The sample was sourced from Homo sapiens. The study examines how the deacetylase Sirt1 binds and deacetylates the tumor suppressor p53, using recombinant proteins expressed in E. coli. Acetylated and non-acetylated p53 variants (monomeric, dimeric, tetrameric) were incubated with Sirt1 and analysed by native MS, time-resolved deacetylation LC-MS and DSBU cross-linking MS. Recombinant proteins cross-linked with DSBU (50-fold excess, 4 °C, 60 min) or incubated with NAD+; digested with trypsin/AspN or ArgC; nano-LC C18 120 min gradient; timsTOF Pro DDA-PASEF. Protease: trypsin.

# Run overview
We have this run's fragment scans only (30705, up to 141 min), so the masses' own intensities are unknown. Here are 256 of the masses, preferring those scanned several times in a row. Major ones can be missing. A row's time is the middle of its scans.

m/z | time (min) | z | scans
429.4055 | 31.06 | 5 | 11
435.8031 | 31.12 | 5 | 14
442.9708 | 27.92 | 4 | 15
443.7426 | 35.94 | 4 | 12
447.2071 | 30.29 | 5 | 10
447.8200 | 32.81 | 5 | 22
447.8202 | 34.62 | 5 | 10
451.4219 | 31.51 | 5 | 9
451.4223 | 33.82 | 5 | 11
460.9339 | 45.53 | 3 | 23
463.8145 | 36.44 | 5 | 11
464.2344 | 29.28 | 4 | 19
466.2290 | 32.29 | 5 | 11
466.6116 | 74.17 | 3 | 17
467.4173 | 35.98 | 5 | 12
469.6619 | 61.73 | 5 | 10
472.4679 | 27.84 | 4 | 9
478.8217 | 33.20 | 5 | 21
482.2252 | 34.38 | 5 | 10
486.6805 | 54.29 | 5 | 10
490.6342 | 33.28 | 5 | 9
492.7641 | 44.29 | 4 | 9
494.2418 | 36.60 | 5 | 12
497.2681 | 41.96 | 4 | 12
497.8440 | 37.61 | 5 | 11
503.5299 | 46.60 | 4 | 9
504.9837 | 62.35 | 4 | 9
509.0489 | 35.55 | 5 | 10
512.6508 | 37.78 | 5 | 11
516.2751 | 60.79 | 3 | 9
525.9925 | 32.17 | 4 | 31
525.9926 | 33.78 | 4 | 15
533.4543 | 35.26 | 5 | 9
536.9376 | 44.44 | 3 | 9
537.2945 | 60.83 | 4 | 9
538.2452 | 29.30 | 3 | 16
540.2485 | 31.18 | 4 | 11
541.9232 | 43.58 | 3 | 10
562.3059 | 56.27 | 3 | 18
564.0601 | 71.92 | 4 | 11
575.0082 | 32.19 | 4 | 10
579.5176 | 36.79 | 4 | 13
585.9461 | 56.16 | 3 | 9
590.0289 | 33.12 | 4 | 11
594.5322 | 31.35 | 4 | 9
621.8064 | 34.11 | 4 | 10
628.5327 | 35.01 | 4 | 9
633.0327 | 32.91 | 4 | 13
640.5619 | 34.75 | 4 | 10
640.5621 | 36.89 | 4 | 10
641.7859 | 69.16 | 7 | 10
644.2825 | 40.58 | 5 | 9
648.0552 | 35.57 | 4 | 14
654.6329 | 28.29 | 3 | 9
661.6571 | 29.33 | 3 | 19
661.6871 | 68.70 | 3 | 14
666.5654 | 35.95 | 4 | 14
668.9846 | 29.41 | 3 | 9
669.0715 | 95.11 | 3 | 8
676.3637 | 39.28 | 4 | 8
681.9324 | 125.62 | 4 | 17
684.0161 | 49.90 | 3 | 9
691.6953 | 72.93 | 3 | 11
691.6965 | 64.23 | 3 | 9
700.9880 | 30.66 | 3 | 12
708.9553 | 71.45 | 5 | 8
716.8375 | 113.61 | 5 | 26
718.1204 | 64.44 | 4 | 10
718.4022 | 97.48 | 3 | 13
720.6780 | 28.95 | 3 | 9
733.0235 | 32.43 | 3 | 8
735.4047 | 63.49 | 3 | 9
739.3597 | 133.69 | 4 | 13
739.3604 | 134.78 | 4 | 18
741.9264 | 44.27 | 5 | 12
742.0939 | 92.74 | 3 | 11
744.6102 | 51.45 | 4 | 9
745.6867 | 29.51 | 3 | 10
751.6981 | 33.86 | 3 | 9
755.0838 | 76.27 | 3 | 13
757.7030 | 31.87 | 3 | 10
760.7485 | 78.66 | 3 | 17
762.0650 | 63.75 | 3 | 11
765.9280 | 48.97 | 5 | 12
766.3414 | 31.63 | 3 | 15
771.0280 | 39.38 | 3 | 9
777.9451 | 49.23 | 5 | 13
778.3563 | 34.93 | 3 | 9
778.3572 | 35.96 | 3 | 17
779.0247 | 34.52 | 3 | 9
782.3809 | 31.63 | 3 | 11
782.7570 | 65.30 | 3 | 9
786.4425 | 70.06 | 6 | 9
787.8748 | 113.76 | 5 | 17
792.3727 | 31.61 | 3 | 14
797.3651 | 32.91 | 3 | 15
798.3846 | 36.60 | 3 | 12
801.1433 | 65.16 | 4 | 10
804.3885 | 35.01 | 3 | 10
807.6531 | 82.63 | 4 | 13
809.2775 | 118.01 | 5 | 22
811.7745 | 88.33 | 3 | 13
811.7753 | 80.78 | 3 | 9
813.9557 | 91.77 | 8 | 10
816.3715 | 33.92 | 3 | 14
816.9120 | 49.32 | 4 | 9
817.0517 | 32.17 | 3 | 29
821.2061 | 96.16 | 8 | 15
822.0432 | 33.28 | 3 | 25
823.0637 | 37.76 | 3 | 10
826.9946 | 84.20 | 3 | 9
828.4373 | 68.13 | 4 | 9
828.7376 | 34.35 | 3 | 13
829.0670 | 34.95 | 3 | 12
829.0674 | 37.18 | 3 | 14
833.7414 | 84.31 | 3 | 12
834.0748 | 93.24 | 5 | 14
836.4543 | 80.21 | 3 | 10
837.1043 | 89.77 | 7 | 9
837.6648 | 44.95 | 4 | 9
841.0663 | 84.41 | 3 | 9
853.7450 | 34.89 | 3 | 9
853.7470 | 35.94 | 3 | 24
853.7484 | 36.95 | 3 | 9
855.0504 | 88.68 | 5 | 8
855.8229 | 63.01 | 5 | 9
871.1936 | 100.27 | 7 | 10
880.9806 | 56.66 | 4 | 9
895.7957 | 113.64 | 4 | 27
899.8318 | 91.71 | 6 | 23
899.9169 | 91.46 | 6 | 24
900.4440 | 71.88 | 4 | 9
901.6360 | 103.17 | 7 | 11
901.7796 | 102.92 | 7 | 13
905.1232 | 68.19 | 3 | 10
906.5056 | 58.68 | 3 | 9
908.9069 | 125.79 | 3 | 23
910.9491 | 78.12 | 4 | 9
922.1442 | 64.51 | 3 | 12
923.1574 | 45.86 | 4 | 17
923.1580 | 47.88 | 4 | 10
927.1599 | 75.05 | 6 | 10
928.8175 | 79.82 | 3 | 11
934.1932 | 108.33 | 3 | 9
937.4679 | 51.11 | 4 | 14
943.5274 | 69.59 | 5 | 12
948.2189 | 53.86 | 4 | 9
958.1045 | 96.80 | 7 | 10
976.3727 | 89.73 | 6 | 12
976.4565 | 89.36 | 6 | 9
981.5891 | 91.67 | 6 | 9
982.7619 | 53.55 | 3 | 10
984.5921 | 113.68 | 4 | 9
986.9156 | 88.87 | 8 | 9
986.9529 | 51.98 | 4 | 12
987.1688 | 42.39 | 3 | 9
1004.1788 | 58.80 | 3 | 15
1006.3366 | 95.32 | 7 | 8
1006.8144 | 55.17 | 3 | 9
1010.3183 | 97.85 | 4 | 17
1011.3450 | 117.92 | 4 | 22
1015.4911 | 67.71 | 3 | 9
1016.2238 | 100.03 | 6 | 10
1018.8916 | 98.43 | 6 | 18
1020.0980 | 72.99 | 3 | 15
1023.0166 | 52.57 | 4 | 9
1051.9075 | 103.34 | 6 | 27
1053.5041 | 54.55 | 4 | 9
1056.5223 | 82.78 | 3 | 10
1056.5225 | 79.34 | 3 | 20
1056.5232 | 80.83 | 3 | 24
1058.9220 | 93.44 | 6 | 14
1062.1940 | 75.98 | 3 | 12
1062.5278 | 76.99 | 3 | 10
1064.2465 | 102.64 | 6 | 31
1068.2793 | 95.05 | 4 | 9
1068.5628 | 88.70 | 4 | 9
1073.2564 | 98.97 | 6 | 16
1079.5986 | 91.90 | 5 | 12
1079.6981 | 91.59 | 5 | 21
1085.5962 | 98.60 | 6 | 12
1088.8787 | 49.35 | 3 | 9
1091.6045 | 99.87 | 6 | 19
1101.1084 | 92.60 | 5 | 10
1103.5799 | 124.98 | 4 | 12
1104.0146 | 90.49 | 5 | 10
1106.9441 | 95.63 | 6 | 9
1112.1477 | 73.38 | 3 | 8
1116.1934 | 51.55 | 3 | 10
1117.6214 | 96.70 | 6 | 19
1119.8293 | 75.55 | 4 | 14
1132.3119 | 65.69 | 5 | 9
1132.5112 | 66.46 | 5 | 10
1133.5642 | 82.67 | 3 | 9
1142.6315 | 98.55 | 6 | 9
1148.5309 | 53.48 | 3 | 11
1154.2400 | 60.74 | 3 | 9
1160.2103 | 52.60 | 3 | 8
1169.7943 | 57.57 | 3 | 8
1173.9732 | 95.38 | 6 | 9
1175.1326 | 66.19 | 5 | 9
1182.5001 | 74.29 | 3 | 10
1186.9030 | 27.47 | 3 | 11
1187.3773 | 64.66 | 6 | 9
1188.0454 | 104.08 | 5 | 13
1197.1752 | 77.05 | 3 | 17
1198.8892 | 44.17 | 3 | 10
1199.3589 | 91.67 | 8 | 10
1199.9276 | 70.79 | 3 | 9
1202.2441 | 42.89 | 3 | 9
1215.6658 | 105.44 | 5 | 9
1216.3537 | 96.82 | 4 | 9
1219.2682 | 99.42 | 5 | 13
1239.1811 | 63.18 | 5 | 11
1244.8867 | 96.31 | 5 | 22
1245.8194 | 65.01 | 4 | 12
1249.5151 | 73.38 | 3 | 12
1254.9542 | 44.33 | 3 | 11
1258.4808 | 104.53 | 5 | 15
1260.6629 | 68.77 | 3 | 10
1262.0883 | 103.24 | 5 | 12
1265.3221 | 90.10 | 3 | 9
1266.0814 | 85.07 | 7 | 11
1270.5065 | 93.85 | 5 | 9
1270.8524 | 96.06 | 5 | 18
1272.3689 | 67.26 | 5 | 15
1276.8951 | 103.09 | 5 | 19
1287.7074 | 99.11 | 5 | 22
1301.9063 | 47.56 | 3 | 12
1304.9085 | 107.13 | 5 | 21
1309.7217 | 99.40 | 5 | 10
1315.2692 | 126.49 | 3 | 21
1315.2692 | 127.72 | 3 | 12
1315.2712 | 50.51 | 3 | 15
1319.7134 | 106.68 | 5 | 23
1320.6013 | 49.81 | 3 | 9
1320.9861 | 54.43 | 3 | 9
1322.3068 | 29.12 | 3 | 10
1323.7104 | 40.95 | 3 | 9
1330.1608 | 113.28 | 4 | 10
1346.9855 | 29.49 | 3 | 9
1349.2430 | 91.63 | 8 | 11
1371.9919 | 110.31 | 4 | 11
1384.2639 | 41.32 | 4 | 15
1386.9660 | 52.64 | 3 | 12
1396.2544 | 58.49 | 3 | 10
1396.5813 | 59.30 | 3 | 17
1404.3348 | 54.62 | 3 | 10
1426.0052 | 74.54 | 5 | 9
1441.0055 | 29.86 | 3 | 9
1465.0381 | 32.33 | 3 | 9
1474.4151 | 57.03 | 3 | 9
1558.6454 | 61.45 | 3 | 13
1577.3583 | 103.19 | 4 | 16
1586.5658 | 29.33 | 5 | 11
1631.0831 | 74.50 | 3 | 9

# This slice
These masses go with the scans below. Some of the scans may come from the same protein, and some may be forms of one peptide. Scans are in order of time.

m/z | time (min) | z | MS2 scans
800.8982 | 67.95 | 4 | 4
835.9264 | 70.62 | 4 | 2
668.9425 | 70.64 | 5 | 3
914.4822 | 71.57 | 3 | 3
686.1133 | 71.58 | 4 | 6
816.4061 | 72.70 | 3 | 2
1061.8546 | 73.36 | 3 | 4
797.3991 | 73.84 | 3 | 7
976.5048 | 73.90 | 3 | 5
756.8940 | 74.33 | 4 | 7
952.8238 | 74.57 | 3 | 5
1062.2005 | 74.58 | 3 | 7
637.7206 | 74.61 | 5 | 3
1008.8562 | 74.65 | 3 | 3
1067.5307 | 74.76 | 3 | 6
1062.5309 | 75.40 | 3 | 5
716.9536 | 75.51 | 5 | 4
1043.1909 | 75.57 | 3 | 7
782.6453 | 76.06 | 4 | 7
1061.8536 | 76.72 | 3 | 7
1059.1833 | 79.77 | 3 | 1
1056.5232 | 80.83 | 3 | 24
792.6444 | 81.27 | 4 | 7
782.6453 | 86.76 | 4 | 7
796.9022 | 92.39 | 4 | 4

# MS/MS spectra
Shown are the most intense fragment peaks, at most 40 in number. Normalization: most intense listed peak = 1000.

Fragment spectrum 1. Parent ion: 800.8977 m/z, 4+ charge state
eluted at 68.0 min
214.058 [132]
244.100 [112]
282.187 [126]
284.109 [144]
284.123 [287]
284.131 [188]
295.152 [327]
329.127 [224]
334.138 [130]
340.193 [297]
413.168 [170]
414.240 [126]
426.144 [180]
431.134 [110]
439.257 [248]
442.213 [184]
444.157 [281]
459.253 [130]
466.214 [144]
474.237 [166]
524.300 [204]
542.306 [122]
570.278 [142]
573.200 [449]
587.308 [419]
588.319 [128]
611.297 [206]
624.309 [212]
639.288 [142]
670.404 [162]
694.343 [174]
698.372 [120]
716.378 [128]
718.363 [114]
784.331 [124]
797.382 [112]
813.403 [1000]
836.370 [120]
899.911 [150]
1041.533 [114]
Possible sequences:
* C(+57.02)PADEPLAIM(+15.99)KPEIVFFGENLPEQFHR (confidence 60%)
Source protein: NAD-dependent protein deacetylase sirtuin-1 (SIRT1, Q96EB6), if the peptide is right
Interpreted peaks:
813.403: y6
573.200: b5
587.308: y4
295.152: y2-NH3
444.157: b4
439.257: internal-PEIV
329.127: b3
426.144: b4-H2O
413.168: internal-PADE
570.278: y4-NH3
639.288: internal-PEQFH
459.253: y3
542.306: internal-PLAIM(+15.99)
836.370: b8-H2O

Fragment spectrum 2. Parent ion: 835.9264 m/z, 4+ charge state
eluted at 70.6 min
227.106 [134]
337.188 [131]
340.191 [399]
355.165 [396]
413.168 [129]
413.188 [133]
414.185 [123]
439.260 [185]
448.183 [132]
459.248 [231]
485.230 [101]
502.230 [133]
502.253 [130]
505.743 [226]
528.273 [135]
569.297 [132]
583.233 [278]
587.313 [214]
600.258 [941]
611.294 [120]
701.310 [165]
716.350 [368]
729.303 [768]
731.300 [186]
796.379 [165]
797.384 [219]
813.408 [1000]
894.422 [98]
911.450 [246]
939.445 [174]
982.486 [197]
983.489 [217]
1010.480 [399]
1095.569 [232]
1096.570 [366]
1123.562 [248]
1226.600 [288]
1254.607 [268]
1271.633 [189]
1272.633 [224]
Possible sequences:
* RC(+57.02)PADEPLAIMKPEIVFFGENLPEQFHR (confidence 90%)
Source protein: NAD-dependent protein deacetylase sirtuin-1 (SIRT1, Q96EB6)
Interpreted peaks:
813.408: y6
600.258: b5
729.303: b6
340.191: internal-EPL
1010.480: b9
355.165: internal-PEQ
716.350: y5
1226.600: y10
583.233: b5-NH3
1254.607: b11
1123.562: b10
911.450: a8
1095.569: a10
459.248: y3
505.743: b9 2+
983.489: a9 13C
587.313: y4
982.486: a9
439.260: internal-PEIV
939.445: b8
701.310: a6
796.379: y6-NH3
227.106: internal-EP
502.230: internal-PEQF
448.183: internal-FGEN
569.297: y4-H2O
413.168: internal-PADE
485.230: b4

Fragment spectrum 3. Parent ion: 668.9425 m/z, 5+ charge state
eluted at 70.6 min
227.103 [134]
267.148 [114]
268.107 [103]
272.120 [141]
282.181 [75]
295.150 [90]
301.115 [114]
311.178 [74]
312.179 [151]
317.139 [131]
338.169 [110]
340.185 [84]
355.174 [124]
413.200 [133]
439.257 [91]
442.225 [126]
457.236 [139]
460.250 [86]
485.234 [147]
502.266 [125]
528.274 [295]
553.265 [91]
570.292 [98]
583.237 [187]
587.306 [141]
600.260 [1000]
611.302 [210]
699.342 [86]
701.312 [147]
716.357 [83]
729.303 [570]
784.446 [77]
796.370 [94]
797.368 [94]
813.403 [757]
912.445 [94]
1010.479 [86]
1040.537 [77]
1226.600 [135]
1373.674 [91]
Same neutral mass as scan 2, in a different charge state and at about the same time. Shared peaks include scan 2's b4, b5, b6, b9, y4, y5, y6 and y10.
Possible sequences:
* RC(+57.02)PADEPLAIMKPEIVFFGENLPEQFHR (confidence 90%)
Source protein: NAD-dependent protein deacetylase sirtuin-1 (SIRT1, Q96EB6)
Interpreted peaks:
600.260: b5
813.403: y6
729.303: b6
583.237: b5-NH3
312.179: y2
485.234: b4
701.312: a6
587.306: y4
457.236: a4
1226.600: y10
227.103: internal-EP
317.139: b2
442.225: y3-NH3
301.115: internal-GEN
570.292: y4-NH3
796.370: y6-NH3
797.368: y6-NH3 13C
1373.674: y11
439.257: internal-PEIV
295.150: y2-NH3
1010.479: b9
716.357: y5
1040.537: y8
282.181: internal-PLA

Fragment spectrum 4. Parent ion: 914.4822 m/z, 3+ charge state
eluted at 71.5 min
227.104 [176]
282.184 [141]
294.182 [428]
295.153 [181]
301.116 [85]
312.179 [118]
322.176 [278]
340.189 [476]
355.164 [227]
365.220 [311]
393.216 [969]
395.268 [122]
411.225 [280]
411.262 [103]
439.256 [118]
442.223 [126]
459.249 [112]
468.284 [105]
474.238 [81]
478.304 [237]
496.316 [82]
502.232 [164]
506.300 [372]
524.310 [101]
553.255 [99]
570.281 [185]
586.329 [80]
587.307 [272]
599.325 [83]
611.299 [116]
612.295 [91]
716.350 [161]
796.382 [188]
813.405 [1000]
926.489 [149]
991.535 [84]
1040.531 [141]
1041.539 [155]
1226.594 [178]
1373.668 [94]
Relative to scan 3, this peptide measures about 599.25 Da lighter. Recurring here: scan 3's y2, y4, y5, y6, y8, y10 and y11. Moved by the same mass: scan 3's b9 to 411.225 (b4 here).
Possible sequences:
* EPLAIMKPEIVFFGENLPEQFHR (confidence 99%)
Source protein: NAD-dependent protein deacetylase sirtuin-1 (SIRT1, Q96EB6)
Interpreted peaks:
813.405: y6
393.216: b4-H2O
340.189: b3
506.300: b5-H2O
411.225: b4
322.176: b3-H2O
587.307: y4
355.164: internal-PEQ
796.382: y6-NH3
570.281: y4-NH3
295.153: y2-NH3
1226.594: y10
227.104: b2
502.232: internal-PEQF
716.350: y5
1041.539: y8 13C
926.489: y7
1040.531: y8
282.184: internal-PLA
442.223: y3-NH3
395.268: internal-PLAI
439.256: internal-PEIV
312.179: y2
459.249: y3
468.284: internal-KPEI
524.310: b5
1373.668: y11
301.116: internal-GEN
991.535: b9-H2O
496.316: a5
586.329: internal-PEIVF

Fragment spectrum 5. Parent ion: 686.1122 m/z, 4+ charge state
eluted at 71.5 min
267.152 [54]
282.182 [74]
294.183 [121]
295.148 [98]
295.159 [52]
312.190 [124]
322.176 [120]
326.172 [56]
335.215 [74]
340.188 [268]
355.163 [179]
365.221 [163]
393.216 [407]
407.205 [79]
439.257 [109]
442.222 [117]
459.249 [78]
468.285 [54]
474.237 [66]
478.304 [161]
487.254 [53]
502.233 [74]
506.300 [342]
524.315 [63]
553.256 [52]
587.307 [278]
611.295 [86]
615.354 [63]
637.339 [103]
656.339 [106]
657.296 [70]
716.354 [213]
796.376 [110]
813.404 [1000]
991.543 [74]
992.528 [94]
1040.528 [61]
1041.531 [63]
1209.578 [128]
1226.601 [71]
The same neutral mass as scan 4, at another charge and at about the same time. Shared peaks include scan 4's b3, b5, y3, y4, y5, y6, y8 and y10.
Possible sequences:
* EPLAIMKPEIVFFGENLPEQFHR (confidence 90%)
Source protein: NAD-dependent protein deacetylase sirtuin-1 (SIRT1, Q96EB6)
Interpreted peaks:
813.404: y6
393.216: b4-H2O
506.300: b5-H2O
587.307: y4
340.188: b3
716.354: y5
355.163: internal-PEQ
1209.578: y10-NH3
312.190: a3
322.176: b3-H2O
442.222: y3-NH3
796.376: y6-NH3
439.257: internal-PEIV
637.339: b6-H2O
295.148: y2-NH3
992.528: b9-NH3
407.205: y6 2+
459.249: y3
282.182: internal-PLA
502.233: internal-PEQF
991.543: b9-H2O
1226.601: y10
524.315: b5
1041.531: y8 13C
1040.528: y8
468.285: internal-KPEI

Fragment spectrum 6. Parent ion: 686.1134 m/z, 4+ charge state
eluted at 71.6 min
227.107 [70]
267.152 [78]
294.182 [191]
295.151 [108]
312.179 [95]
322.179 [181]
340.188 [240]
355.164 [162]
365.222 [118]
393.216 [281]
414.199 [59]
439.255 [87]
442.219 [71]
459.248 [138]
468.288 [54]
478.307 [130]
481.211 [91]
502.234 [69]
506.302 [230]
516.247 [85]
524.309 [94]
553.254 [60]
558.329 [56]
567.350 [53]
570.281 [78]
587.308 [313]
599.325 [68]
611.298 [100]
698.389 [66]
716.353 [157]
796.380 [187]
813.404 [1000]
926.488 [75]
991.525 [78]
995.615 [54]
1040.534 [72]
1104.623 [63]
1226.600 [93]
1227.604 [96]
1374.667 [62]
The same neutral mass as scan 4, in a different charge state and at about the same time. The peaks in common include scan 4's y2, y3, y4, y5, y6, y7, y8 and y10.
Possible sequences:
* EPLAIMKPEIVFFGENLPEQFHR (confidence 99%)
Source protein: NAD-dependent protein deacetylase sirtuin-1 (SIRT1, Q96EB6)
Interpreted peaks:
813.404: y6
587.308: y4
393.216: b4-H2O
340.188: b3
506.302: b5-H2O
796.380: y6-NH3
322.179: b3-H2O
355.164: internal-PEQ
716.353: y5
459.248: y3
295.151: y2-NH3
1227.604: y10 13C
312.179: y2
524.309: b5
1226.600: y10
481.211: internal-FFGE
439.255: internal-PEIV
570.281: y4-NH3
991.525: b9-H2O
926.488: y7
1040.534: y8
442.219: y3-NH3
227.107: b2
502.234: internal-PEQF
1104.623: b10-H2O
414.199: internal-GENL

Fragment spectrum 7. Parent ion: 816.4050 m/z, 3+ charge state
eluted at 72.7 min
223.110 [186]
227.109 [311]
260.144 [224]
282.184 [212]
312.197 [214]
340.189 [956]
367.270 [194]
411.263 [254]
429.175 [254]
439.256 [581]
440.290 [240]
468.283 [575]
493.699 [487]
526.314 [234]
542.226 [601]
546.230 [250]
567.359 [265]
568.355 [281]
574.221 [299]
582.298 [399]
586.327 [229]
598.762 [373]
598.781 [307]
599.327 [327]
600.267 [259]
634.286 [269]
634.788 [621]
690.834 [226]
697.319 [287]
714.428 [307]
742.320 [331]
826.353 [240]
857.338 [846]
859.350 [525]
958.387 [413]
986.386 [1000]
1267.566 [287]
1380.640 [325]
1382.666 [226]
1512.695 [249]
Possible sequences:
* C(+57.02)PRC(+57.02)PADEPLAIMKPEIVFFG (confidence 90%)
Source protein: NAD-dependent protein deacetylase sirtuin-1 (SIRT1, Q96EB6)
Interpreted peaks:
986.386: b8
340.189: internal-EPL
857.338: b7
542.226: b9 2+
439.256: internal-PEIV
468.283: internal-KPEI
493.699: b8 2+
958.387: a8
598.762: b10 2+
742.320: b6
1380.640: b12
574.221: b4
1267.566: b11
634.286: b11 2+
429.175: b7 2+
546.230: a4
586.327: internal-PEIVF
690.834: b12 2+
282.184: internal-PLA
223.110: y2

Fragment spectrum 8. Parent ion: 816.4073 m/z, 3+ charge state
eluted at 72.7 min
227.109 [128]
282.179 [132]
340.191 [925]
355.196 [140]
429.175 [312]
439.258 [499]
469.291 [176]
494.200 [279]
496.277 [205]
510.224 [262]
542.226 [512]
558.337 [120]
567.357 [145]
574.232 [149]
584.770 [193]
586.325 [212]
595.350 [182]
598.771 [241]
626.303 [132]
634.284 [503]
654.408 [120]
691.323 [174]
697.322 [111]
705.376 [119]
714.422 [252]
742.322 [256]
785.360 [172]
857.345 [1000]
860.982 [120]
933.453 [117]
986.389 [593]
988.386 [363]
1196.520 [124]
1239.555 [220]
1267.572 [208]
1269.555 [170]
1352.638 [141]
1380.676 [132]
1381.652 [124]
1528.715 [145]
Same precursor as scan 7 and at about the same time. Recurring here: that scan's b6, b7, b7 2+, b8, b9 2+, b10 2+, b11 and b11 2+.
Possible sequences:
* C(+57.02)PRC(+57.02)PADEPLAIMKPEIVFFG (confidence 90%)
Source protein: NAD-dependent protein deacetylase sirtuin-1 (SIRT1, Q96EB6)
Interpreted peaks:
857.345: b7
340.191: internal-EPL
986.389: b8
542.226: b9 2+
634.284: b11 2+
439.258: internal-PEIV
429.175: b7 2+
510.224: internal-PADEP
742.322: b6
598.771: b10 2+
586.325: internal-PEIVF
1267.572: b11
574.232: b4
1380.676: b12
1196.520: b10
654.408: internal-PLAIMK
933.453: b16 2+

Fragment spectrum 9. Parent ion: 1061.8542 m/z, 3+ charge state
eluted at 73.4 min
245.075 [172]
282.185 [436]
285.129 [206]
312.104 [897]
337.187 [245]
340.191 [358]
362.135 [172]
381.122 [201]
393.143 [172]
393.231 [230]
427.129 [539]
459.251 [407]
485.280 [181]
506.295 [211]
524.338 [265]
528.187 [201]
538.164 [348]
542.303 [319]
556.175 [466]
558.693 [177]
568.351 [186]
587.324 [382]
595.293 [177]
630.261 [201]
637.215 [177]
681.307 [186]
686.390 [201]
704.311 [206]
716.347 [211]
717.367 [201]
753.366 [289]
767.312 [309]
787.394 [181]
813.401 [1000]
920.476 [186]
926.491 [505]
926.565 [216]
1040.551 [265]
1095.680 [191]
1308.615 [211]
Possible sequences:
* C(+39.99)PADEPLAIM(+15.99)KPEIVFFGENLPEQFHR (confidence 35%)
Source protein: NAD-dependent protein deacetylase sirtuin-1 (SIRT1, Q96EB6), if the peptide is right
Interpreted peaks:
813.401: y6
312.104: b3
427.129: b4
926.491: y7
556.175: b5
282.185: internal-PLA
459.251: y3
340.191: internal-EPL
538.164: b5-H2O
542.303: internal-PLAIM(+15.99)
1040.551: y8
716.347: y5

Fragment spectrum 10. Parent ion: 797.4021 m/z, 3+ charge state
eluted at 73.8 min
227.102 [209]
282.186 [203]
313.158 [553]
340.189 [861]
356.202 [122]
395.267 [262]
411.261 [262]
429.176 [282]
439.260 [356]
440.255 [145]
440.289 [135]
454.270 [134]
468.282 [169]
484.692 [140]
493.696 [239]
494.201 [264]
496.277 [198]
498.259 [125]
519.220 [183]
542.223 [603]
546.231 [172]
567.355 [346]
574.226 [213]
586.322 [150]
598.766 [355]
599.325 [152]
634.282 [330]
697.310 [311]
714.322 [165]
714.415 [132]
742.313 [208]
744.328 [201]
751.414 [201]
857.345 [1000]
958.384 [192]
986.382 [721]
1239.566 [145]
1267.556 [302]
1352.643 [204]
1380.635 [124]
Compared with scan 7, this peptide measures about 57.01 Da lighter. The peaks in common include that scan's b7 2+, b8, b8 2+, b9 2+, b10 2+, b11, b11 2+ and b12.
Possible sequences:
* C(+57.02)PRC(+57.02)PADEPLAIMKPEIVFF (confidence 99%)
Source protein: NAD-dependent protein deacetylase sirtuin-1 (SIRT1, Q96EB6)
Interpreted peaks:
857.345: b7
340.189: internal-EPL
986.382: b8
542.223: b9 2+
313.158: y2
439.260: internal-PEIV
598.766: b10 2+
634.282: b11 2+
697.310: internal-PRC(+57.02)PAD
1267.556: b11
429.176: b7 2+
494.201: b8 2+ 13C
395.267: internal-PLAI
493.696: b8 2+
574.226: b4
227.102: internal-EP
742.313: b6
1352.643: a12
751.414: y6
546.231: a4
468.282: internal-KPEI
714.322: a6
440.255: y7 2+
1239.566: a11
484.692: b8-H2O 2+
1380.635: b12

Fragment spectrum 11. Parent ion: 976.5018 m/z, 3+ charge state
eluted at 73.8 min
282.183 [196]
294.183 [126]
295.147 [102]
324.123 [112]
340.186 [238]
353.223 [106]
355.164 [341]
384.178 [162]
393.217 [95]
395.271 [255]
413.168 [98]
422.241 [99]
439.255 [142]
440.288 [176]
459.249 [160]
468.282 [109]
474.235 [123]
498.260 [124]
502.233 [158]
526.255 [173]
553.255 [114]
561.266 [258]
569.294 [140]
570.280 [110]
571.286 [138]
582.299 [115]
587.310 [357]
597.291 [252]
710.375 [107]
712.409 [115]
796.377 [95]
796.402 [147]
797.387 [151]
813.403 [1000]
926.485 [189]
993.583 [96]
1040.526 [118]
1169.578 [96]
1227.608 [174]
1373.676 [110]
Against scan 4, the neutral mass is about 186.06 Da heavier. Shared peaks include that scan's y3, y4, y6, y7, y8 and y11. Moved by the same mass: scan 4's b2 to 413.168 (b4 here), b3 to 526.255 (b5 here), b4 to 597.291 (b6 here), b5 to 710.375 (b7 here).
Possible sequences:
* ADEPLAIMKPEIVFFGENLPEQFHR (confidence 90%)
Source protein: NAD-dependent protein deacetylase sirtuin-1 (SIRT1, Q96EB6)
Interpreted peaks:
813.403: y6
587.310: y4
355.164: internal-PEQ
597.291: b6
340.186: internal-EPL
282.183: internal-PLA
926.485: y7
526.255: b5
459.249: y3
502.233: internal-PEQF
439.255: internal-PEIV
569.294: y4-H2O
498.260: a5
1040.526: y8
570.280: y4-NH3
1373.676: y11
468.282: internal-KPEI
710.375: b7
295.147: y2-NH3
413.168: b4
1169.578: y9
796.377: y6-NH3

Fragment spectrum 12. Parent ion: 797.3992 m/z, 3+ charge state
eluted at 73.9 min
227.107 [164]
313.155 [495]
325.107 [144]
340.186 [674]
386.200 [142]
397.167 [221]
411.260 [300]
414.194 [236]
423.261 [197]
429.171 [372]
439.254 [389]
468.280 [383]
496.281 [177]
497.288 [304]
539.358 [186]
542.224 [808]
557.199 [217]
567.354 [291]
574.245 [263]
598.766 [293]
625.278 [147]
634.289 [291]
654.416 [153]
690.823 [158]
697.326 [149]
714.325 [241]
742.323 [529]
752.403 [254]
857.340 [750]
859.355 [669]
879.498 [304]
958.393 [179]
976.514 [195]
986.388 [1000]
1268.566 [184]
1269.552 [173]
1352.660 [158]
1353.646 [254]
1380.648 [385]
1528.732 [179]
Same precursor as scan 10 and at about the same time. The peaks in common include scan 10's b7, b7 2+, b8, b9 2+, b10 2+, b11 2+, b12 and y2.
Possible sequences:
* C(+57.02)PRC(+57.02)PADEPLAIMKPEIVFF (confidence 99%)
Source protein: NAD-dependent protein deacetylase sirtuin-1 (SIRT1, Q96EB6)
Interpreted peaks:
986.388: b8
542.224: b9 2+
857.340: b7
340.186: internal-EPL
742.323: b6
313.155: y2
439.254: internal-PEIV
1380.648: b12
468.280: internal-KPEI
429.171: b7 2+
879.498: y7
598.766: b10 2+
634.289: b11 2+
714.325: a6
414.194: b3
397.167: b3-NH3
557.199: b4-NH3
958.393: a8
690.823: b12 2+
625.278: b11-H2O 2+
386.200: a3

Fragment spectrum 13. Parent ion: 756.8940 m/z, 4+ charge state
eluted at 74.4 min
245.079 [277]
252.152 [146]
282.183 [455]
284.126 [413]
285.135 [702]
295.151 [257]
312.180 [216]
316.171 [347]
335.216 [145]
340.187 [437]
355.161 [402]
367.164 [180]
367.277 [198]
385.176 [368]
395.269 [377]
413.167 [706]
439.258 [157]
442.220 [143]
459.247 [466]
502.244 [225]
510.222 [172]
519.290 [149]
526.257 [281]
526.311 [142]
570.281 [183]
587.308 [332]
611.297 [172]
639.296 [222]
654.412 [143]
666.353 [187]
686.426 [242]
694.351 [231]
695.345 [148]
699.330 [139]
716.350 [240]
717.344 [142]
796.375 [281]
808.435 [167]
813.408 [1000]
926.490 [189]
Compared with scan 11, the neutral mass is about 97.06 Da heavier. Recurring here: scan 11's y3, y4, y6 and y7. Moved by the same mass: that scan's b4 to 510.222 (b5 here), b6 to 694.351 (b7 here).
Possible sequences:
* PADEPLAIMKPEIVFFGENLPEQFHR (confidence 90%)
Source protein: NAD-dependent protein deacetylase sirtuin-1 (SIRT1, Q96EB6)
Interpreted peaks:
813.408: y6
413.167: b4
285.135: internal-FH
459.247: y3
282.183: internal-PLA
340.187: internal-EPL
284.126: b3
355.161: internal-PEQ
395.269: internal-PLAI
385.176: a4
316.171: internal-AIM
587.308: y4
796.375: y6-NH3
245.079: internal-DE
295.151: y2-NH3
716.350: y5
694.351: b7
639.296: internal-PEQFH
312.180: y2
926.490: y7
666.353: a7
570.281: y4-NH3
510.222: b5
439.258: internal-PEIV
442.220: y3-NH3
526.311: internal-PLAIM
699.330: y5-NH3

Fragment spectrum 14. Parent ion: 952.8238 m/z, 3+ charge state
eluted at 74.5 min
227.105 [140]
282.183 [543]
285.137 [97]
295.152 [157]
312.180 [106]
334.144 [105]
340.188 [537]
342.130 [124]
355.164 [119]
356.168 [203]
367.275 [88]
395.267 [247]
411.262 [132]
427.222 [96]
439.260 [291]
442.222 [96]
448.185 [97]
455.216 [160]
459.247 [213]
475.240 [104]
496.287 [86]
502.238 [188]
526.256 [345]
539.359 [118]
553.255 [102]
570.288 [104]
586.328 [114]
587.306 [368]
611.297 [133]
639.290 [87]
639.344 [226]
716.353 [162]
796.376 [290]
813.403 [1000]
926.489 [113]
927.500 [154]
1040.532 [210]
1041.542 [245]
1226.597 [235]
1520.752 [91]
Compared with scan 11, this peptide measures about 71.03 Da lighter. Recurring here: scan 11's y3, y4, y6, y7 and y8. Shifted by that mass: scan 11's b4 to 342.130 (b3 here), b5 to 455.216 (b4 here), b6 to 526.256 (b5 here), b7 to 639.344 (b6 here).
Possible sequences:
* DEPLAIMKPEIVFFGENLPEQFHR (confidence 99%)
Source protein: NAD-dependent protein deacetylase sirtuin-1 (SIRT1, Q96EB6)
Interpreted peaks:
813.403: y6
282.183: internal-PLA
340.188: internal-EPL
587.306: y4
526.256: b5
439.260: internal-PEIV
796.376: y6-NH3
395.267: internal-PLAI
1041.542: y8 13C
1226.597: y10
639.344: b6
459.247: y3
1040.532: y8
716.353: y5
455.216: b4
295.152: y2-NH3
227.105: internal-EP
342.130: b3
355.164: internal-PEQ
586.328: internal-PEIVF
926.489: y7
312.180: y2
334.144: internal-FGE
570.288: y4-NH3
285.137: internal-FH
448.185: internal-FGEN
442.222: y3-NH3
427.222: a4
1520.752: y12
639.290: internal-PEQFH

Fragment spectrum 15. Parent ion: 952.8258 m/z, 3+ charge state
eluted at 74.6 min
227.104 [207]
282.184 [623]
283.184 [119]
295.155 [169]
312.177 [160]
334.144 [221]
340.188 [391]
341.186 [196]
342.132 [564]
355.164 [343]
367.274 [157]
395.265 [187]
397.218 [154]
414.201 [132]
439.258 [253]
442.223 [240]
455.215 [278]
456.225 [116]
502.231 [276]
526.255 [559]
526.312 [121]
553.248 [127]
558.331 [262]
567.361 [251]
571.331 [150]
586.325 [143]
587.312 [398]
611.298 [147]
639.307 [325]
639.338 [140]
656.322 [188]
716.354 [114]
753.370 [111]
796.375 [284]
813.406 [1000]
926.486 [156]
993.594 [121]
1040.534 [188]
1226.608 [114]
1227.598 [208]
Same precursor as scan 14 and at about the same time. Recurring here: scan 14's b6, y2, y4, y5, y6, y7, y8 and y10.
Possible sequences:
* DEPLAIMKPEIVFFGENLPEQFHR (confidence 90%)
Source protein: NAD-dependent protein deacetylase sirtuin-1 (SIRT1, Q96EB6)
Interpreted peaks:
813.406: y6
282.184: internal-PLA
342.132: b3
526.255: b5
587.312: y4
340.188: internal-EPL
355.164: internal-PEQ
796.375: y6-NH3
455.215: b4
502.231: internal-PEQF
439.258: internal-PEIV
442.223: y3-NH3
334.144: internal-FGE
227.104: internal-EP
1040.534: y8
395.265: internal-PLAI
295.155: y2-NH3
312.177: y2
926.486: y7
586.325: internal-PEIVF
639.338: b6
414.201: internal-GENL
526.312: internal-PLAIM
716.354: y5
1226.608: y10

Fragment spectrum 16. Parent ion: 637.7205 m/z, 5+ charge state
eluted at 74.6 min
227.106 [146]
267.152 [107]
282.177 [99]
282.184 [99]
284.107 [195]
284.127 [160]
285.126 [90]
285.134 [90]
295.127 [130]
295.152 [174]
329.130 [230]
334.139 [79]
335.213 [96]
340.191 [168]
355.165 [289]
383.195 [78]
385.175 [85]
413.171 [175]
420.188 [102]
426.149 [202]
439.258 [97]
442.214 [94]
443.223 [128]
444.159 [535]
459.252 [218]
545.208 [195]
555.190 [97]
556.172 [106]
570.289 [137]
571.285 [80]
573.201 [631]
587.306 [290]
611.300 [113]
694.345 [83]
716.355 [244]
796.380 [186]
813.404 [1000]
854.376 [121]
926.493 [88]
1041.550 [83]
Relative to scan 3, this peptide measures about 156.11 Da lighter. The peaks in common include scan 3's y4, y5 and y6. Moved by the same mass: that scan's b4 to 329.130 (b3 here), b5 to 444.159 (b4 here), b6 to 573.201 (b5 here), b9 to 854.376 (b8 here).
Possible sequences:
* C(+57.02)PADEPLAIMKPEIVFFGENLPEQFHR (confidence 90%)
Source protein: NAD-dependent protein deacetylase sirtuin-1 (SIRT1, Q96EB6)
Interpreted peaks:
813.404: y6
573.201: b5
444.159: b4
587.306: y4
355.165: internal-PEQ
716.355: y5
329.130: b3
459.252: y3
426.149: b4-H2O
545.208: a5
796.380: y6-NH3
413.171: internal-PADE
295.152: y2-NH3
340.191: internal-EPL
284.127: internal-PAD
227.106: internal-EP
570.289: y4-NH3
854.376: b8
282.184: internal-PLA
439.258: internal-PEIV
555.190: b5-H2O
285.134: internal-FH
926.493: y7
334.139: internal-FGE

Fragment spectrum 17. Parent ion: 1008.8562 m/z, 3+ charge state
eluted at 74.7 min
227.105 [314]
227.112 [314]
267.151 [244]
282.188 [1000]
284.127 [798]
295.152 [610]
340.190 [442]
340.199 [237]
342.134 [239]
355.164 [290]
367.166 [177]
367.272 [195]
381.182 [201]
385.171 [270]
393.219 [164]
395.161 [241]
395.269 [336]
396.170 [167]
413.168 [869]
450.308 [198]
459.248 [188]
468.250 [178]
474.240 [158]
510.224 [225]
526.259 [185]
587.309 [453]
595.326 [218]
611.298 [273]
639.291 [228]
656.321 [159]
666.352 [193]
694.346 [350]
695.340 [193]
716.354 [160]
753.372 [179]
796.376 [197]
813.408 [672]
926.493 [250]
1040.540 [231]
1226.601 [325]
Same neutral mass as scan 13, at another charge and at about the same time. The peaks in common include scan 13's b4, b5, b7, y3, y4, y5, y6 and y7.
Possible sequences:
* PADEPLAIMKPEIVFFGENLPEQFHR (confidence 90%)
Source protein: NAD-dependent protein deacetylase sirtuin-1 (SIRT1, Q96EB6)
Interpreted peaks:
413.168: b4
284.127: b3
813.408: y6
295.152: y2-NH3
587.309: y4
340.190: internal-EPL
694.346: b7
395.269: internal-PLAI
1226.601: y10
227.105: internal-EP
355.164: internal-PEQ
926.493: y7
395.161: b4-H2O
342.134: internal-DEP
1040.540: y8
639.291: internal-PEQFH
510.224: b5
796.376: y6-NH3
666.352: a7
459.248: y3
468.250: internal-LPEQ
716.354: y5

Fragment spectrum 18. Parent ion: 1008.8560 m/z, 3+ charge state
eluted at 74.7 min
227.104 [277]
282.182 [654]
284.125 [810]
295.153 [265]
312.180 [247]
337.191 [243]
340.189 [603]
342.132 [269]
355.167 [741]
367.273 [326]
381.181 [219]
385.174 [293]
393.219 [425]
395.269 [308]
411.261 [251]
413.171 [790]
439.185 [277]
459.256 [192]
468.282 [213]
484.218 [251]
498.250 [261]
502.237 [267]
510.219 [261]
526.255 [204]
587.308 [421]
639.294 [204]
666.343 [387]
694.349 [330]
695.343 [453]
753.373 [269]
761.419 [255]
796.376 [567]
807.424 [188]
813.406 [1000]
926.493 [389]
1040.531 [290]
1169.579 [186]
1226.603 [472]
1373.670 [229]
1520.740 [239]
Same precursor as scan 17 and at about the same time. Shared peaks include scan 17's b5, b7, y3, y4, y6, y7, y8 and y10.
Possible sequences:
* PADEPLAIMKPEIVFFGENLPEQFHR (confidence 99%)
Source protein: NAD-dependent protein deacetylase sirtuin-1 (SIRT1, Q96EB6)
Interpreted peaks:
813.406: y6
284.125: b3
413.171: b4
355.167: internal-PEQ
282.182: internal-PLA
340.189: internal-EPL
796.376: y6-NH3
1226.603: y10
587.308: y4
926.493: y7
694.349: b7
395.269: internal-PLAI
385.174: a4
1040.531: y8
227.104: internal-EP
342.132: internal-DEP
502.237: internal-PEQF
295.153: y2-NH3
510.219: b5
312.180: y2
1520.740: y12
1373.670: y11
468.282: internal-KPEI
639.294: internal-PEQFH
459.256: y3
807.424: b8
1169.579: y9

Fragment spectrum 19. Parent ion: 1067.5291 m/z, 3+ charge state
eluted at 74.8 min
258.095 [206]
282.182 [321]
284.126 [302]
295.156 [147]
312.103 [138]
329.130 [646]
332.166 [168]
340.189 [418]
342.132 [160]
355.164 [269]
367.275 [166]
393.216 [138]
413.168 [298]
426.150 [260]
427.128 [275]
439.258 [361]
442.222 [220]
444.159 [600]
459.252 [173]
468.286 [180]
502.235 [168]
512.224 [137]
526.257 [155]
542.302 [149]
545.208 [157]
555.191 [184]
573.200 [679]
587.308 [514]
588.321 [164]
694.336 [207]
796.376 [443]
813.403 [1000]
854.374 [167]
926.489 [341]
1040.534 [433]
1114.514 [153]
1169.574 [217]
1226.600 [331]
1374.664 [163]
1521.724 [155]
Relative to scan 16, this peptide measures about 16.00 Da heavier. Shared peaks include that scan's b3, b4, b5, b8, y3, y4, y6 and y7.
Possible sequences:
* C(+57.02)PADEPLAIM(+15.99)KPEIVFFGENLPEQFHR (confidence 90%)
Source protein: NAD-dependent protein deacetylase sirtuin-1 (SIRT1, Q96EB6)
Interpreted peaks:
813.403: y6
573.200: b5
329.130: b3
444.159: b4
587.308: y4
796.376: y6-NH3
1040.534: y8
340.189: internal-EPL
439.258: internal-PEIV
926.489: y7
1226.600: y10
282.182: internal-PLA
284.126: internal-PAD
413.168: internal-PADE
355.164: internal-PEQ
426.150: b4-H2O
442.222: y3-NH3
1169.574: y9
258.095: b2
555.191: b5-H2O
468.286: internal-KPEI
459.252: y3
332.166: internal-AIM(+15.99)
502.235: internal-M(+15.99)KPE
854.374: b8
342.132: internal-DEP
545.208: a5
542.302: internal-PLAIM(+15.99)
295.156: y2-NH3

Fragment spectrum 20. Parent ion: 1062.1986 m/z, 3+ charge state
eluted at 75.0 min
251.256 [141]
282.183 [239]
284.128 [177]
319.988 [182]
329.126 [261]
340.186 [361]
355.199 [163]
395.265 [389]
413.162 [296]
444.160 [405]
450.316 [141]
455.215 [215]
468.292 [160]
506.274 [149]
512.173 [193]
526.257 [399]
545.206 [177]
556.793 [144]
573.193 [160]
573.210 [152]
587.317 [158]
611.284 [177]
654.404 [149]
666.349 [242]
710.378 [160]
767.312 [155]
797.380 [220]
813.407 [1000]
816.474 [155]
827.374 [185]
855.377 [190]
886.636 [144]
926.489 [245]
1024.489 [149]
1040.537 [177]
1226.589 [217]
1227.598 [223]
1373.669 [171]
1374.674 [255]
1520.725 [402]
Same neutral mass as scan 16, at another charge and at about the same time. The peaks in common include that scan's b3, b4, b5, y4, y6 and y7.
Possible sequences:
* C(+57.02)PADEPLAIMKPEIVFFGENLPEQFHR (confidence 90%)
Source protein: NAD-dependent protein deacetylase sirtuin-1 (SIRT1, Q96EB6)
Interpreted peaks:
813.407: y6
444.160: b4
1520.725: y12
395.265: internal-PLAI
340.186: internal-EPL
329.126: b3
1374.674: y11 13C
926.489: y7
282.183: internal-PLA
1227.598: b11 13C
1226.589: b11
455.215: internal-DEPL
284.128: internal-PAD
545.206: a5
1040.537: y8
1373.669: y11
355.199: internal-KPE
573.193: b5
587.317: y4
654.404: internal-PLAIMK

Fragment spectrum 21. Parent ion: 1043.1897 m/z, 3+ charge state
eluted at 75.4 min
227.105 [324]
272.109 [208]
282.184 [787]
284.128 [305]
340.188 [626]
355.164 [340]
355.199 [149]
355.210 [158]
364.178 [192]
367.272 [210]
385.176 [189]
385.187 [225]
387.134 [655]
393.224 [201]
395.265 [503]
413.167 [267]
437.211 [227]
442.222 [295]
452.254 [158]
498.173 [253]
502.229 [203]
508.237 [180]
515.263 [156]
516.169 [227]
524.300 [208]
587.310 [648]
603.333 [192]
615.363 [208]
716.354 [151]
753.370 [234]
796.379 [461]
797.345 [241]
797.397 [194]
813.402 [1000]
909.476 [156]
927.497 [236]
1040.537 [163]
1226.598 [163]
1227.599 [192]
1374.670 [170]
Compared with scan 16, this peptide measures about 57.02 Da lighter. The peaks in common include scan 16's y4, y5 and y6. Shifted by that mass: that scan's b3 to 272.109, b4 to 387.134, b8 to 797.345.
Possible sequences:
* CPADEPLAIMKPEIVFFGENLPEQFHR (confidence 90%)
Source protein: NAD-dependent protein deacetylase sirtuin-1 (SIRT1, Q96EB6)
Interpreted peaks:
813.402: y6
282.184: internal-PLA
387.134: b4
587.310: y4
340.188: internal-EPL
395.265: internal-PLAI
796.379: y6-NH3
355.164: internal-PEQ
284.128: internal-PAD
442.222: y3-NH3
413.167: internal-PADE
498.173: b5-H2O
797.345: b8
516.169: b5
272.109: b3
502.229: internal-PEQF
1227.599: y10 13C
1040.537: y8
1226.598: y10
909.476: y7-NH3
716.354: y5
355.199: internal-KPE

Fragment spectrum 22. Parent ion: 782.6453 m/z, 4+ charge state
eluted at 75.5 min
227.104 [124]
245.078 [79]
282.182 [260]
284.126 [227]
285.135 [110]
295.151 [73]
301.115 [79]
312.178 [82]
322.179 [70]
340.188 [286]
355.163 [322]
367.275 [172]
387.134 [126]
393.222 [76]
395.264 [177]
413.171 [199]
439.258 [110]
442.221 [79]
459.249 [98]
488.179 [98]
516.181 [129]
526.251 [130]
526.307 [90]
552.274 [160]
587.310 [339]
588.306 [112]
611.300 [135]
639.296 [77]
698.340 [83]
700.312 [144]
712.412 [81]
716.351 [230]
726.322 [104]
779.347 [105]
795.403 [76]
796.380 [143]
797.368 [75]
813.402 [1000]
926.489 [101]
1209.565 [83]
The same neutral mass as scan 21, at another charge and at about the same time. Recurring here: that scan's b4, b5, y4, y5 and y6.
Possible sequences:
* CPADEPLAIMKPEIVFFGENLPEQFHR (confidence 90%)
Source protein: NAD-dependent protein deacetylase sirtuin-1 (SIRT1, Q96EB6)
Interpreted peaks:
813.402: y6
587.310: y4
355.163: internal-PEQ
340.188: internal-EPL
282.182: internal-PLA
716.351: y5
284.126: internal-PAD
413.171: internal-PADE
796.380: y6-NH3
516.181: b5
387.134: b4
227.104: internal-EP
285.135: internal-FH
439.258: internal-PEIV
779.347: b8-H2O
726.322: b7
926.489: y7
459.249: y3
526.307: internal-PLAIM
698.340: b13 2+
1209.565: y10-NH3
312.178: y2
301.115: internal-GEN
245.078: internal-DE
442.221: y3-NH3
639.296: internal-PEQFH
795.403: y6-H2O
797.368: b8
295.151: y2-NH3
322.179: internal-EPL-H2O

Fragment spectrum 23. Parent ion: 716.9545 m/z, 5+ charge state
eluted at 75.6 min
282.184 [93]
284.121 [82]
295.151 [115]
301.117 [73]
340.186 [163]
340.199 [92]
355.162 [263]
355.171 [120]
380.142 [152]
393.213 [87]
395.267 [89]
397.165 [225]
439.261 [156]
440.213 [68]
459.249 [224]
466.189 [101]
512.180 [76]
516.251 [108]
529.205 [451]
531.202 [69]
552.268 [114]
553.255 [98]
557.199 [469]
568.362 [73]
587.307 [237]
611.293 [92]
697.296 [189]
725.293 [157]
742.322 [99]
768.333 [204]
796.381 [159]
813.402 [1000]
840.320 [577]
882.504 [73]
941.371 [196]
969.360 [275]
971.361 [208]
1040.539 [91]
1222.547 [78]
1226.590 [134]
Possible sequences:
* C(+39.99)PRC(+57.02)PADEPLAIMKPEIVFFGENLPEQFHR (confidence 40%)
Source protein: NAD-dependent protein deacetylase sirtuin-1 (SIRT1, Q96EB6), if the peptide is right
Interpreted peaks:
813.402: y6
840.320: b7
557.199: b4
529.205: a4
969.360: b8
355.162: internal-PEQ
587.307: y4
397.165: b3
459.249: y3
941.371: a8
697.296: a6
340.186: internal-EPL
796.381: y6-NH3
725.293: b6
439.261: internal-PEIV
380.142: b3-NH3
1226.590: y10
295.151: y2-NH3
282.184: internal-PLA
1040.539: y8
395.267: internal-PLAI
301.117: internal-GEN

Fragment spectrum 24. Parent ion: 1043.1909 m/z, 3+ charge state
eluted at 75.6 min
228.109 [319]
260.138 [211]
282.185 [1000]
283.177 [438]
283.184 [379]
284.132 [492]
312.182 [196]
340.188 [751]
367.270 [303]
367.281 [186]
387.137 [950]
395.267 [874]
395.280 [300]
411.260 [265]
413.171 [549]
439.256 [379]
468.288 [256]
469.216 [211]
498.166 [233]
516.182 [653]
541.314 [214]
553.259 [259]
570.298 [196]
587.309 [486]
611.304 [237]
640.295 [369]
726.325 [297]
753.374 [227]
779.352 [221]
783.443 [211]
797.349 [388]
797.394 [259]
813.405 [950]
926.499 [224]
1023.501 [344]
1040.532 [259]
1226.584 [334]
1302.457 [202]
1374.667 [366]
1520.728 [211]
Same neutral mass as scan 22, at another charge and at about the same time. Recurring here: that scan's b4, b5, b7, y2, y4, y6 and y7.
Possible sequences:
* CPADEPLAIMKPEIVFFGENLPEQFHR (confidence 90%)
Source protein: NAD-dependent protein deacetylase sirtuin-1 (SIRT1, Q96EB6)
Interpreted peaks:
282.185: internal-PLA
387.137: b4
813.405: y6
395.267: internal-PLAI
340.188: internal-EPL
516.182: b5
413.171: internal-PADE
587.309: y4
797.349: b8
439.256: internal-PEIV
1023.501: y8-NH3
1226.584: y10
726.325: b7
1040.532: y8
468.288: internal-KPEI
498.166: b5-H2O
926.499: y7
779.352: b8-H2O
1520.728: y12
312.182: y2

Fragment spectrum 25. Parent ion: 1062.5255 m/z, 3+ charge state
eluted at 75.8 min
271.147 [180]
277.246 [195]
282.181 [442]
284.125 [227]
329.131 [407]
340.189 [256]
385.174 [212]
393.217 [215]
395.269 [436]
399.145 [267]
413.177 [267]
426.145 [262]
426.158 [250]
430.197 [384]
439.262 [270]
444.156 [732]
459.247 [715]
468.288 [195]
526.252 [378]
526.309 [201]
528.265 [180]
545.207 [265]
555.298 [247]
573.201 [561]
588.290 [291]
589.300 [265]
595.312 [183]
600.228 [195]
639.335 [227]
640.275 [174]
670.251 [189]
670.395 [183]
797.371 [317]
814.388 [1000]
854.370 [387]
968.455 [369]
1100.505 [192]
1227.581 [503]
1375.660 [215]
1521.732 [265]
Relative to scan 20, this peptide measures about 0.98 Da heavier. The peaks in common include scan 20's b3, b4 and b5. Shifted by that mass: scan 20's y4 to 588.290, y6 to 814.388, y12 to 1521.732.
Possible sequences:
* C(+57.02)PADEPLAIMKPEIVFFGENLPEQ(+0.98)FHR (confidence 90%)
Source protein: NAD-dependent protein deacetylase sirtuin-1 (SIRT1, Q96EB6)
Interpreted peaks:
814.388: y6
444.156: b4
459.247: y3
573.201: b5
1227.581: y10
282.181: internal-PLA
395.269: internal-PLAI
329.131: b3
854.370: b8
797.371: y6-NH3
588.290: y4
545.207: a5
1521.732: y12
426.145: b4-H2O
340.189: internal-EPL
284.125: internal-PAD
526.309: internal-PLAIM
670.251: b6
640.275: internal-PEQ(+0.98)FH

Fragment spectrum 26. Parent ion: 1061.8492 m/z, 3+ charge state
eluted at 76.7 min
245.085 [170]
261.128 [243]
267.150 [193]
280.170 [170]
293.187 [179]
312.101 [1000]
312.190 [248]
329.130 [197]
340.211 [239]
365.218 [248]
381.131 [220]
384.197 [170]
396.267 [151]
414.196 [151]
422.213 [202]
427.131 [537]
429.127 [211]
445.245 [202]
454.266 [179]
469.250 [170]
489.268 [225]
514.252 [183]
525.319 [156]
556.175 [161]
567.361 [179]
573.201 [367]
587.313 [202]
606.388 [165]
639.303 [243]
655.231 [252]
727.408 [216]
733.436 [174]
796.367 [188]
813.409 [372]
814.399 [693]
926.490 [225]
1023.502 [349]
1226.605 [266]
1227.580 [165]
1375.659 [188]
Possible sequences:
* C(+39.99)PADEPLAIM(+15.99)KPEIVFFGENLPEQFHR (confidence 35%)
Source protein: NAD-dependent protein deacetylase sirtuin-1 (SIRT1, Q96EB6), if the peptide is right
Interpreted peaks:
312.101: b3
427.131: b4
813.409: y6
1023.502: y8-NH3
1226.605: y10
926.490: y7
587.313: y4
796.367: y6-NH3
556.175: b5

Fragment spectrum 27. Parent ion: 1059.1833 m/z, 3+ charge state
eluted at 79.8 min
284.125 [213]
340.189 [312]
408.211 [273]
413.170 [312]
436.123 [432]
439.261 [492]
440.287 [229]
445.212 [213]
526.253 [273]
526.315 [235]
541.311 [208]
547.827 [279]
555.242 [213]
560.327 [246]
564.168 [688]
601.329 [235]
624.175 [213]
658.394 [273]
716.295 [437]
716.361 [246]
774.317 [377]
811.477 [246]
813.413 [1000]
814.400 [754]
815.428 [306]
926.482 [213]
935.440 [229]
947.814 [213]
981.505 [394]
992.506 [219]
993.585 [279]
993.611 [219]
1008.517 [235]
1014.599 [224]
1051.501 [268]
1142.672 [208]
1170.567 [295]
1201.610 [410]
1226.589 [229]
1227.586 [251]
Possible sequences:
* C(+47.98)PADEPLAIMKPEIVFFGENLPEQFHR (confidence 35%)
Source protein: NAD-dependent protein deacetylase sirtuin-1 (SIRT1, Q96EB6), if the peptide is right
Interpreted peaks:
813.413: y6
564.168: b5
439.261: internal-PEIV
1201.610: y20 2+
774.317: b7
340.189: internal-EPL
413.170: internal-PADE
1227.586: y10 13C
716.361: y5
1226.589: y10
284.125: internal-PAD
926.482: y7

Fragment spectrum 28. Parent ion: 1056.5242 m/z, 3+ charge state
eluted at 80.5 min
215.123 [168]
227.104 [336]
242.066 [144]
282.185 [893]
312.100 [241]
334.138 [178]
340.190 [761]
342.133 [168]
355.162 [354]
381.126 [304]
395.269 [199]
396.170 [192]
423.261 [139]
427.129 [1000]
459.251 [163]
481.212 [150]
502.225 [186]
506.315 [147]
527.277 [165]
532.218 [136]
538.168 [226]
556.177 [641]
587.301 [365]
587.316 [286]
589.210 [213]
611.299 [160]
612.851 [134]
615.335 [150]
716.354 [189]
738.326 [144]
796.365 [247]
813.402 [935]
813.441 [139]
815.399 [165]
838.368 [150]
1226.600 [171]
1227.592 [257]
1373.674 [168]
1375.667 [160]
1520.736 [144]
Possible sequences:
* C(+39.99)PADEPLAIMKPEIVFFGENLPEQFHR (confidence 40%)
Source protein: NAD-dependent protein deacetylase sirtuin-1 (SIRT1, Q96EB6), if the peptide is right
Interpreted peaks:
427.129: b4
813.402: y6
282.185: internal-PLA
340.190: internal-EPL
556.177: b5
587.301: y4
355.162: internal-PEQ
227.104: internal-EP
1227.592: y10 13C
796.365: y6-NH3
312.100: b3
538.168: b5-H2O
395.269: internal-PLAI
716.354: y5
1226.600: y10
342.133: internal-DEP
1373.674: y11
815.399: b15-H2O 2+
459.251: y3
481.212: internal-FFGE
1520.736: y12

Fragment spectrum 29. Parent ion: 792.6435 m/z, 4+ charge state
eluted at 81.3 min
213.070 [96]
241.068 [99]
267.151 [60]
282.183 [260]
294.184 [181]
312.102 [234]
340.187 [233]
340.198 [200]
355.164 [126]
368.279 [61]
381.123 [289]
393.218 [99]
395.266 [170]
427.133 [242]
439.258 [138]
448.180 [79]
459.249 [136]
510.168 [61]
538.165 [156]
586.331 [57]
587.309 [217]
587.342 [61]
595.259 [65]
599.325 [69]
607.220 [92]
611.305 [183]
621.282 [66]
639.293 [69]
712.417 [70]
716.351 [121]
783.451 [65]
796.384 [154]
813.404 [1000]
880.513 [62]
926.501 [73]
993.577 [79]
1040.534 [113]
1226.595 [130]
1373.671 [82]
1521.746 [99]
Possible sequences:
* C(+39.99)PADEPLAIMKPEIVFFGENLPEQFHR (confidence 40%)
Source protein: NAD-dependent protein deacetylase sirtuin-1 (SIRT1, Q96EB6), if the peptide is right
Interpreted peaks:
813.404: y6
282.183: internal-PLA
427.133: b4
312.102: b3
340.187: internal-EPL
587.309: y4
395.266: internal-PLAI
538.165: b5-H2O
796.384: y6-NH3
439.258: internal-PEIV
459.249: y3
1226.595: y10
355.164: internal-PEQ
716.351: y5
1040.534: y8
241.068: b2
213.070: a2
1373.671: y11
639.293: internal-PEQFH
586.331: internal-PEIVF

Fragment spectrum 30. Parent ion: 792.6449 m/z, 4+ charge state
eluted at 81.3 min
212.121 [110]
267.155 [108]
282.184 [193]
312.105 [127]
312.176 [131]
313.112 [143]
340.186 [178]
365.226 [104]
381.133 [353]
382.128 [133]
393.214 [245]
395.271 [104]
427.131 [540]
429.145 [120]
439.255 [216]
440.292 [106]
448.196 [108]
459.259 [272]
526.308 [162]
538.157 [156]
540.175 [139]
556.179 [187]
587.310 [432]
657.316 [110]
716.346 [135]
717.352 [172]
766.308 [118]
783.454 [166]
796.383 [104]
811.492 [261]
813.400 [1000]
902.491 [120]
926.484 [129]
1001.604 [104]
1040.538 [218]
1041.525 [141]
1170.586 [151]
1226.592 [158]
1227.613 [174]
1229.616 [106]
Possible sequences:
* C(+39.99)PADEPLAIMKPEIVFFGENLPEQFHR (confidence 35%)
Source protein: NAD-dependent protein deacetylase sirtuin-1 (SIRT1, Q96EB6), if the peptide is right
Interpreted peaks:
813.400: y6
427.131: b4
587.310: y4
1040.538: y8
439.255: internal-PEIV
282.184: internal-PLA
556.179: b5
340.186: internal-EPL
526.308: internal-PLAIM
1226.592: y10
538.157: b5-H2O
716.346: y5
312.176: y2
926.484: y7
312.105: b3
766.308: b7
796.383: y6-NH3

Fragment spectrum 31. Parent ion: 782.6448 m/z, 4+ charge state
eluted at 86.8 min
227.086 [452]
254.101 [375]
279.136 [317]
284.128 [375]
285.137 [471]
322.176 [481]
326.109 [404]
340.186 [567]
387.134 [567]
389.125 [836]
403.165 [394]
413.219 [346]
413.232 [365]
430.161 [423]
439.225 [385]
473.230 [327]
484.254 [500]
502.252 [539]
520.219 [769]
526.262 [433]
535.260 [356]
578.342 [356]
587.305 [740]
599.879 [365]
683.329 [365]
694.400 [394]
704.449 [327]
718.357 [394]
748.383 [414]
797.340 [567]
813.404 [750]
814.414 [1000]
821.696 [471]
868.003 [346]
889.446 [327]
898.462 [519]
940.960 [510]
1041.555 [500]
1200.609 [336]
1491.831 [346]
The same neutral mass as scan 24, in a different charge state, but 11 min later. Shared peaks include that scan's b4, b8, y4 and y6.
Possible sequences:
* CPADEPLAIMKPEIVFFGENLPEQFHR (confidence 60%)
Source protein: NAD-dependent protein deacetylase sirtuin-1 (SIRT1, Q96EB6), if the peptide is right
Interpreted peaks:
813.404: y6
587.305: y4
387.134: b4
797.340: b8
254.101: b3-H2O

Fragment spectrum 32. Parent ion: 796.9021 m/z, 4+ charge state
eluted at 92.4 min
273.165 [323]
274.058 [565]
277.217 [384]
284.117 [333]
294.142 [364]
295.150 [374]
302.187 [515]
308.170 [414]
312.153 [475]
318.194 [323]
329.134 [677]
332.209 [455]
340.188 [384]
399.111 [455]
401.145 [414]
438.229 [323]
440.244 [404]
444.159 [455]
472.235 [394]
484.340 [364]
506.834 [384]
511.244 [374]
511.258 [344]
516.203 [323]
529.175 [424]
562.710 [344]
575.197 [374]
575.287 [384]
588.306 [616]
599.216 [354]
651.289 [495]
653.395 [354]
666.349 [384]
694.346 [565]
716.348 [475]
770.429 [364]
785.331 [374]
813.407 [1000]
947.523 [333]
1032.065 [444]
Same neutral mass as scan 20, at another charge, but 17 min later. Shared peaks include scan 20's b3, b4 and y6.
Possible sequences:
* C(+57.02)PADEPLAIMKPEIVFFGENLPEQFHR (confidence 60%)
Source protein: NAD-dependent protein deacetylase sirtuin-1 (SIRT1, Q96EB6), if the peptide is right
Interpreted peaks:
813.407: y6
329.134: b3
716.348: y5
444.159: b4
295.150: y2-NH3

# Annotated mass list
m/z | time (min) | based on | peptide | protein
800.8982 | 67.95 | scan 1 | C(+57.02)PADEPLAIM(+15.99)KPEIVFFGENLPEQFHR (uncertain) | SIRT1, if the peptide is right
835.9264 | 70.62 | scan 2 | RC(+57.02)PADEPLAIMKPEIVFFGENLPEQFHR | SIRT1
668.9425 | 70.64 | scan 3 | RC(+57.02)PADEPLAIMKPEIVFFGENLPEQFHR | SIRT1
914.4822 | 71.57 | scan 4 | EPLAIMKPEIVFFGENLPEQFHR | SIRT1
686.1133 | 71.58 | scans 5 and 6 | EPLAIMKPEIVFFGENLPEQFHR | SIRT1
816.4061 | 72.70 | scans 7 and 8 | C(+57.02)PRC(+57.02)PADEPLAIMKPEIVFFG | SIRT1
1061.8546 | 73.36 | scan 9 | C(+39.99)PADEPLAIM(+15.99)KPEIVFFGENLPEQFHR (only a guess) | SIRT1, if the peptide is right
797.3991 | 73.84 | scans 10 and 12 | C(+57.02)PRC(+57.02)PADEPLAIMKPEIVFF | SIRT1
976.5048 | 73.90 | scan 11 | ADEPLAIMKPEIVFFGENLPEQFHR | SIRT1
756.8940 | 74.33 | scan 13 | PADEPLAIMKPEIVFFGENLPEQFHR | SIRT1
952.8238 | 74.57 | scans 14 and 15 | DEPLAIMKPEIVFFGENLPEQFHR | SIRT1
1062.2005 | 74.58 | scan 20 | C(+57.02)PADEPLAIMKPEIVFFGENLPEQFHR | SIRT1
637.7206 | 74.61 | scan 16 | C(+57.02)PADEPLAIMKPEIVFFGENLPEQFHR | SIRT1
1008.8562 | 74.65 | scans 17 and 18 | PADEPLAIMKPEIVFFGENLPEQFHR | SIRT1
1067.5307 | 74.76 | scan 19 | C(+57.02)PADEPLAIM(+15.99)KPEIVFFGENLPEQFHR | SIRT1
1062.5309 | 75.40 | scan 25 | C(+57.02)PADEPLAIMKPEIVFFGENLPEQ(+0.98)FHR | SIRT1
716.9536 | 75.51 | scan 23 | C(+39.99)PRC(+57.02)PADEPLAIMKPEIVFFGENLPEQFHR (only a guess) | SIRT1, if the peptide is right
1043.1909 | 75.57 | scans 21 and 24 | CPADEPLAIMKPEIVFFGENLPEQFHR | SIRT1
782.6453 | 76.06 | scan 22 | CPADEPLAIMKPEIVFFGENLPEQFHR | SIRT1
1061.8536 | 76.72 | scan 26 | C(+39.99)PADEPLAIM(+15.99)KPEIVFFGENLPEQFHR (only a guess) | SIRT1, if the peptide is right
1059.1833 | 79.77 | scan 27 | C(+47.98)PADEPLAIMKPEIVFFGENLPEQFHR (only a guess) | SIRT1, if the peptide is right
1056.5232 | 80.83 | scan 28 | C(+39.99)PADEPLAIMKPEIVFFGENLPEQFHR (only a guess) | SIRT1, if the peptide is right
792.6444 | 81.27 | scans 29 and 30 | C(+39.99)PADEPLAIMKPEIVFFGENLPEQFHR (only a guess) | SIRT1, if the peptide is right
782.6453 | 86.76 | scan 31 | CPADEPLAIMKPEIVFFGENLPEQFHR (uncertain) | SIRT1, if the peptide is right
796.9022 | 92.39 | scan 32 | C(+57.02)PADEPLAIMKPEIVFFGENLPEQFHR (uncertain) | SIRT1, if the peptide is right

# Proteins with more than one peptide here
- Scans 2, 3, 4, 5, 6, 7, 8, 10, 11, 12, 13, 14, 15, 16, 17, 18, 19, 20, 21, 22, 24 and 25: 8 peptides of NAD-dependent protein deacetylase sirtuin-1 (SIRT1, Q96EB6). These scans cover residues 395-424 of its 747 residues. Scans 1, 9, 23, 26, 27, 28, 29, 30, 31 and 32 may belong here too.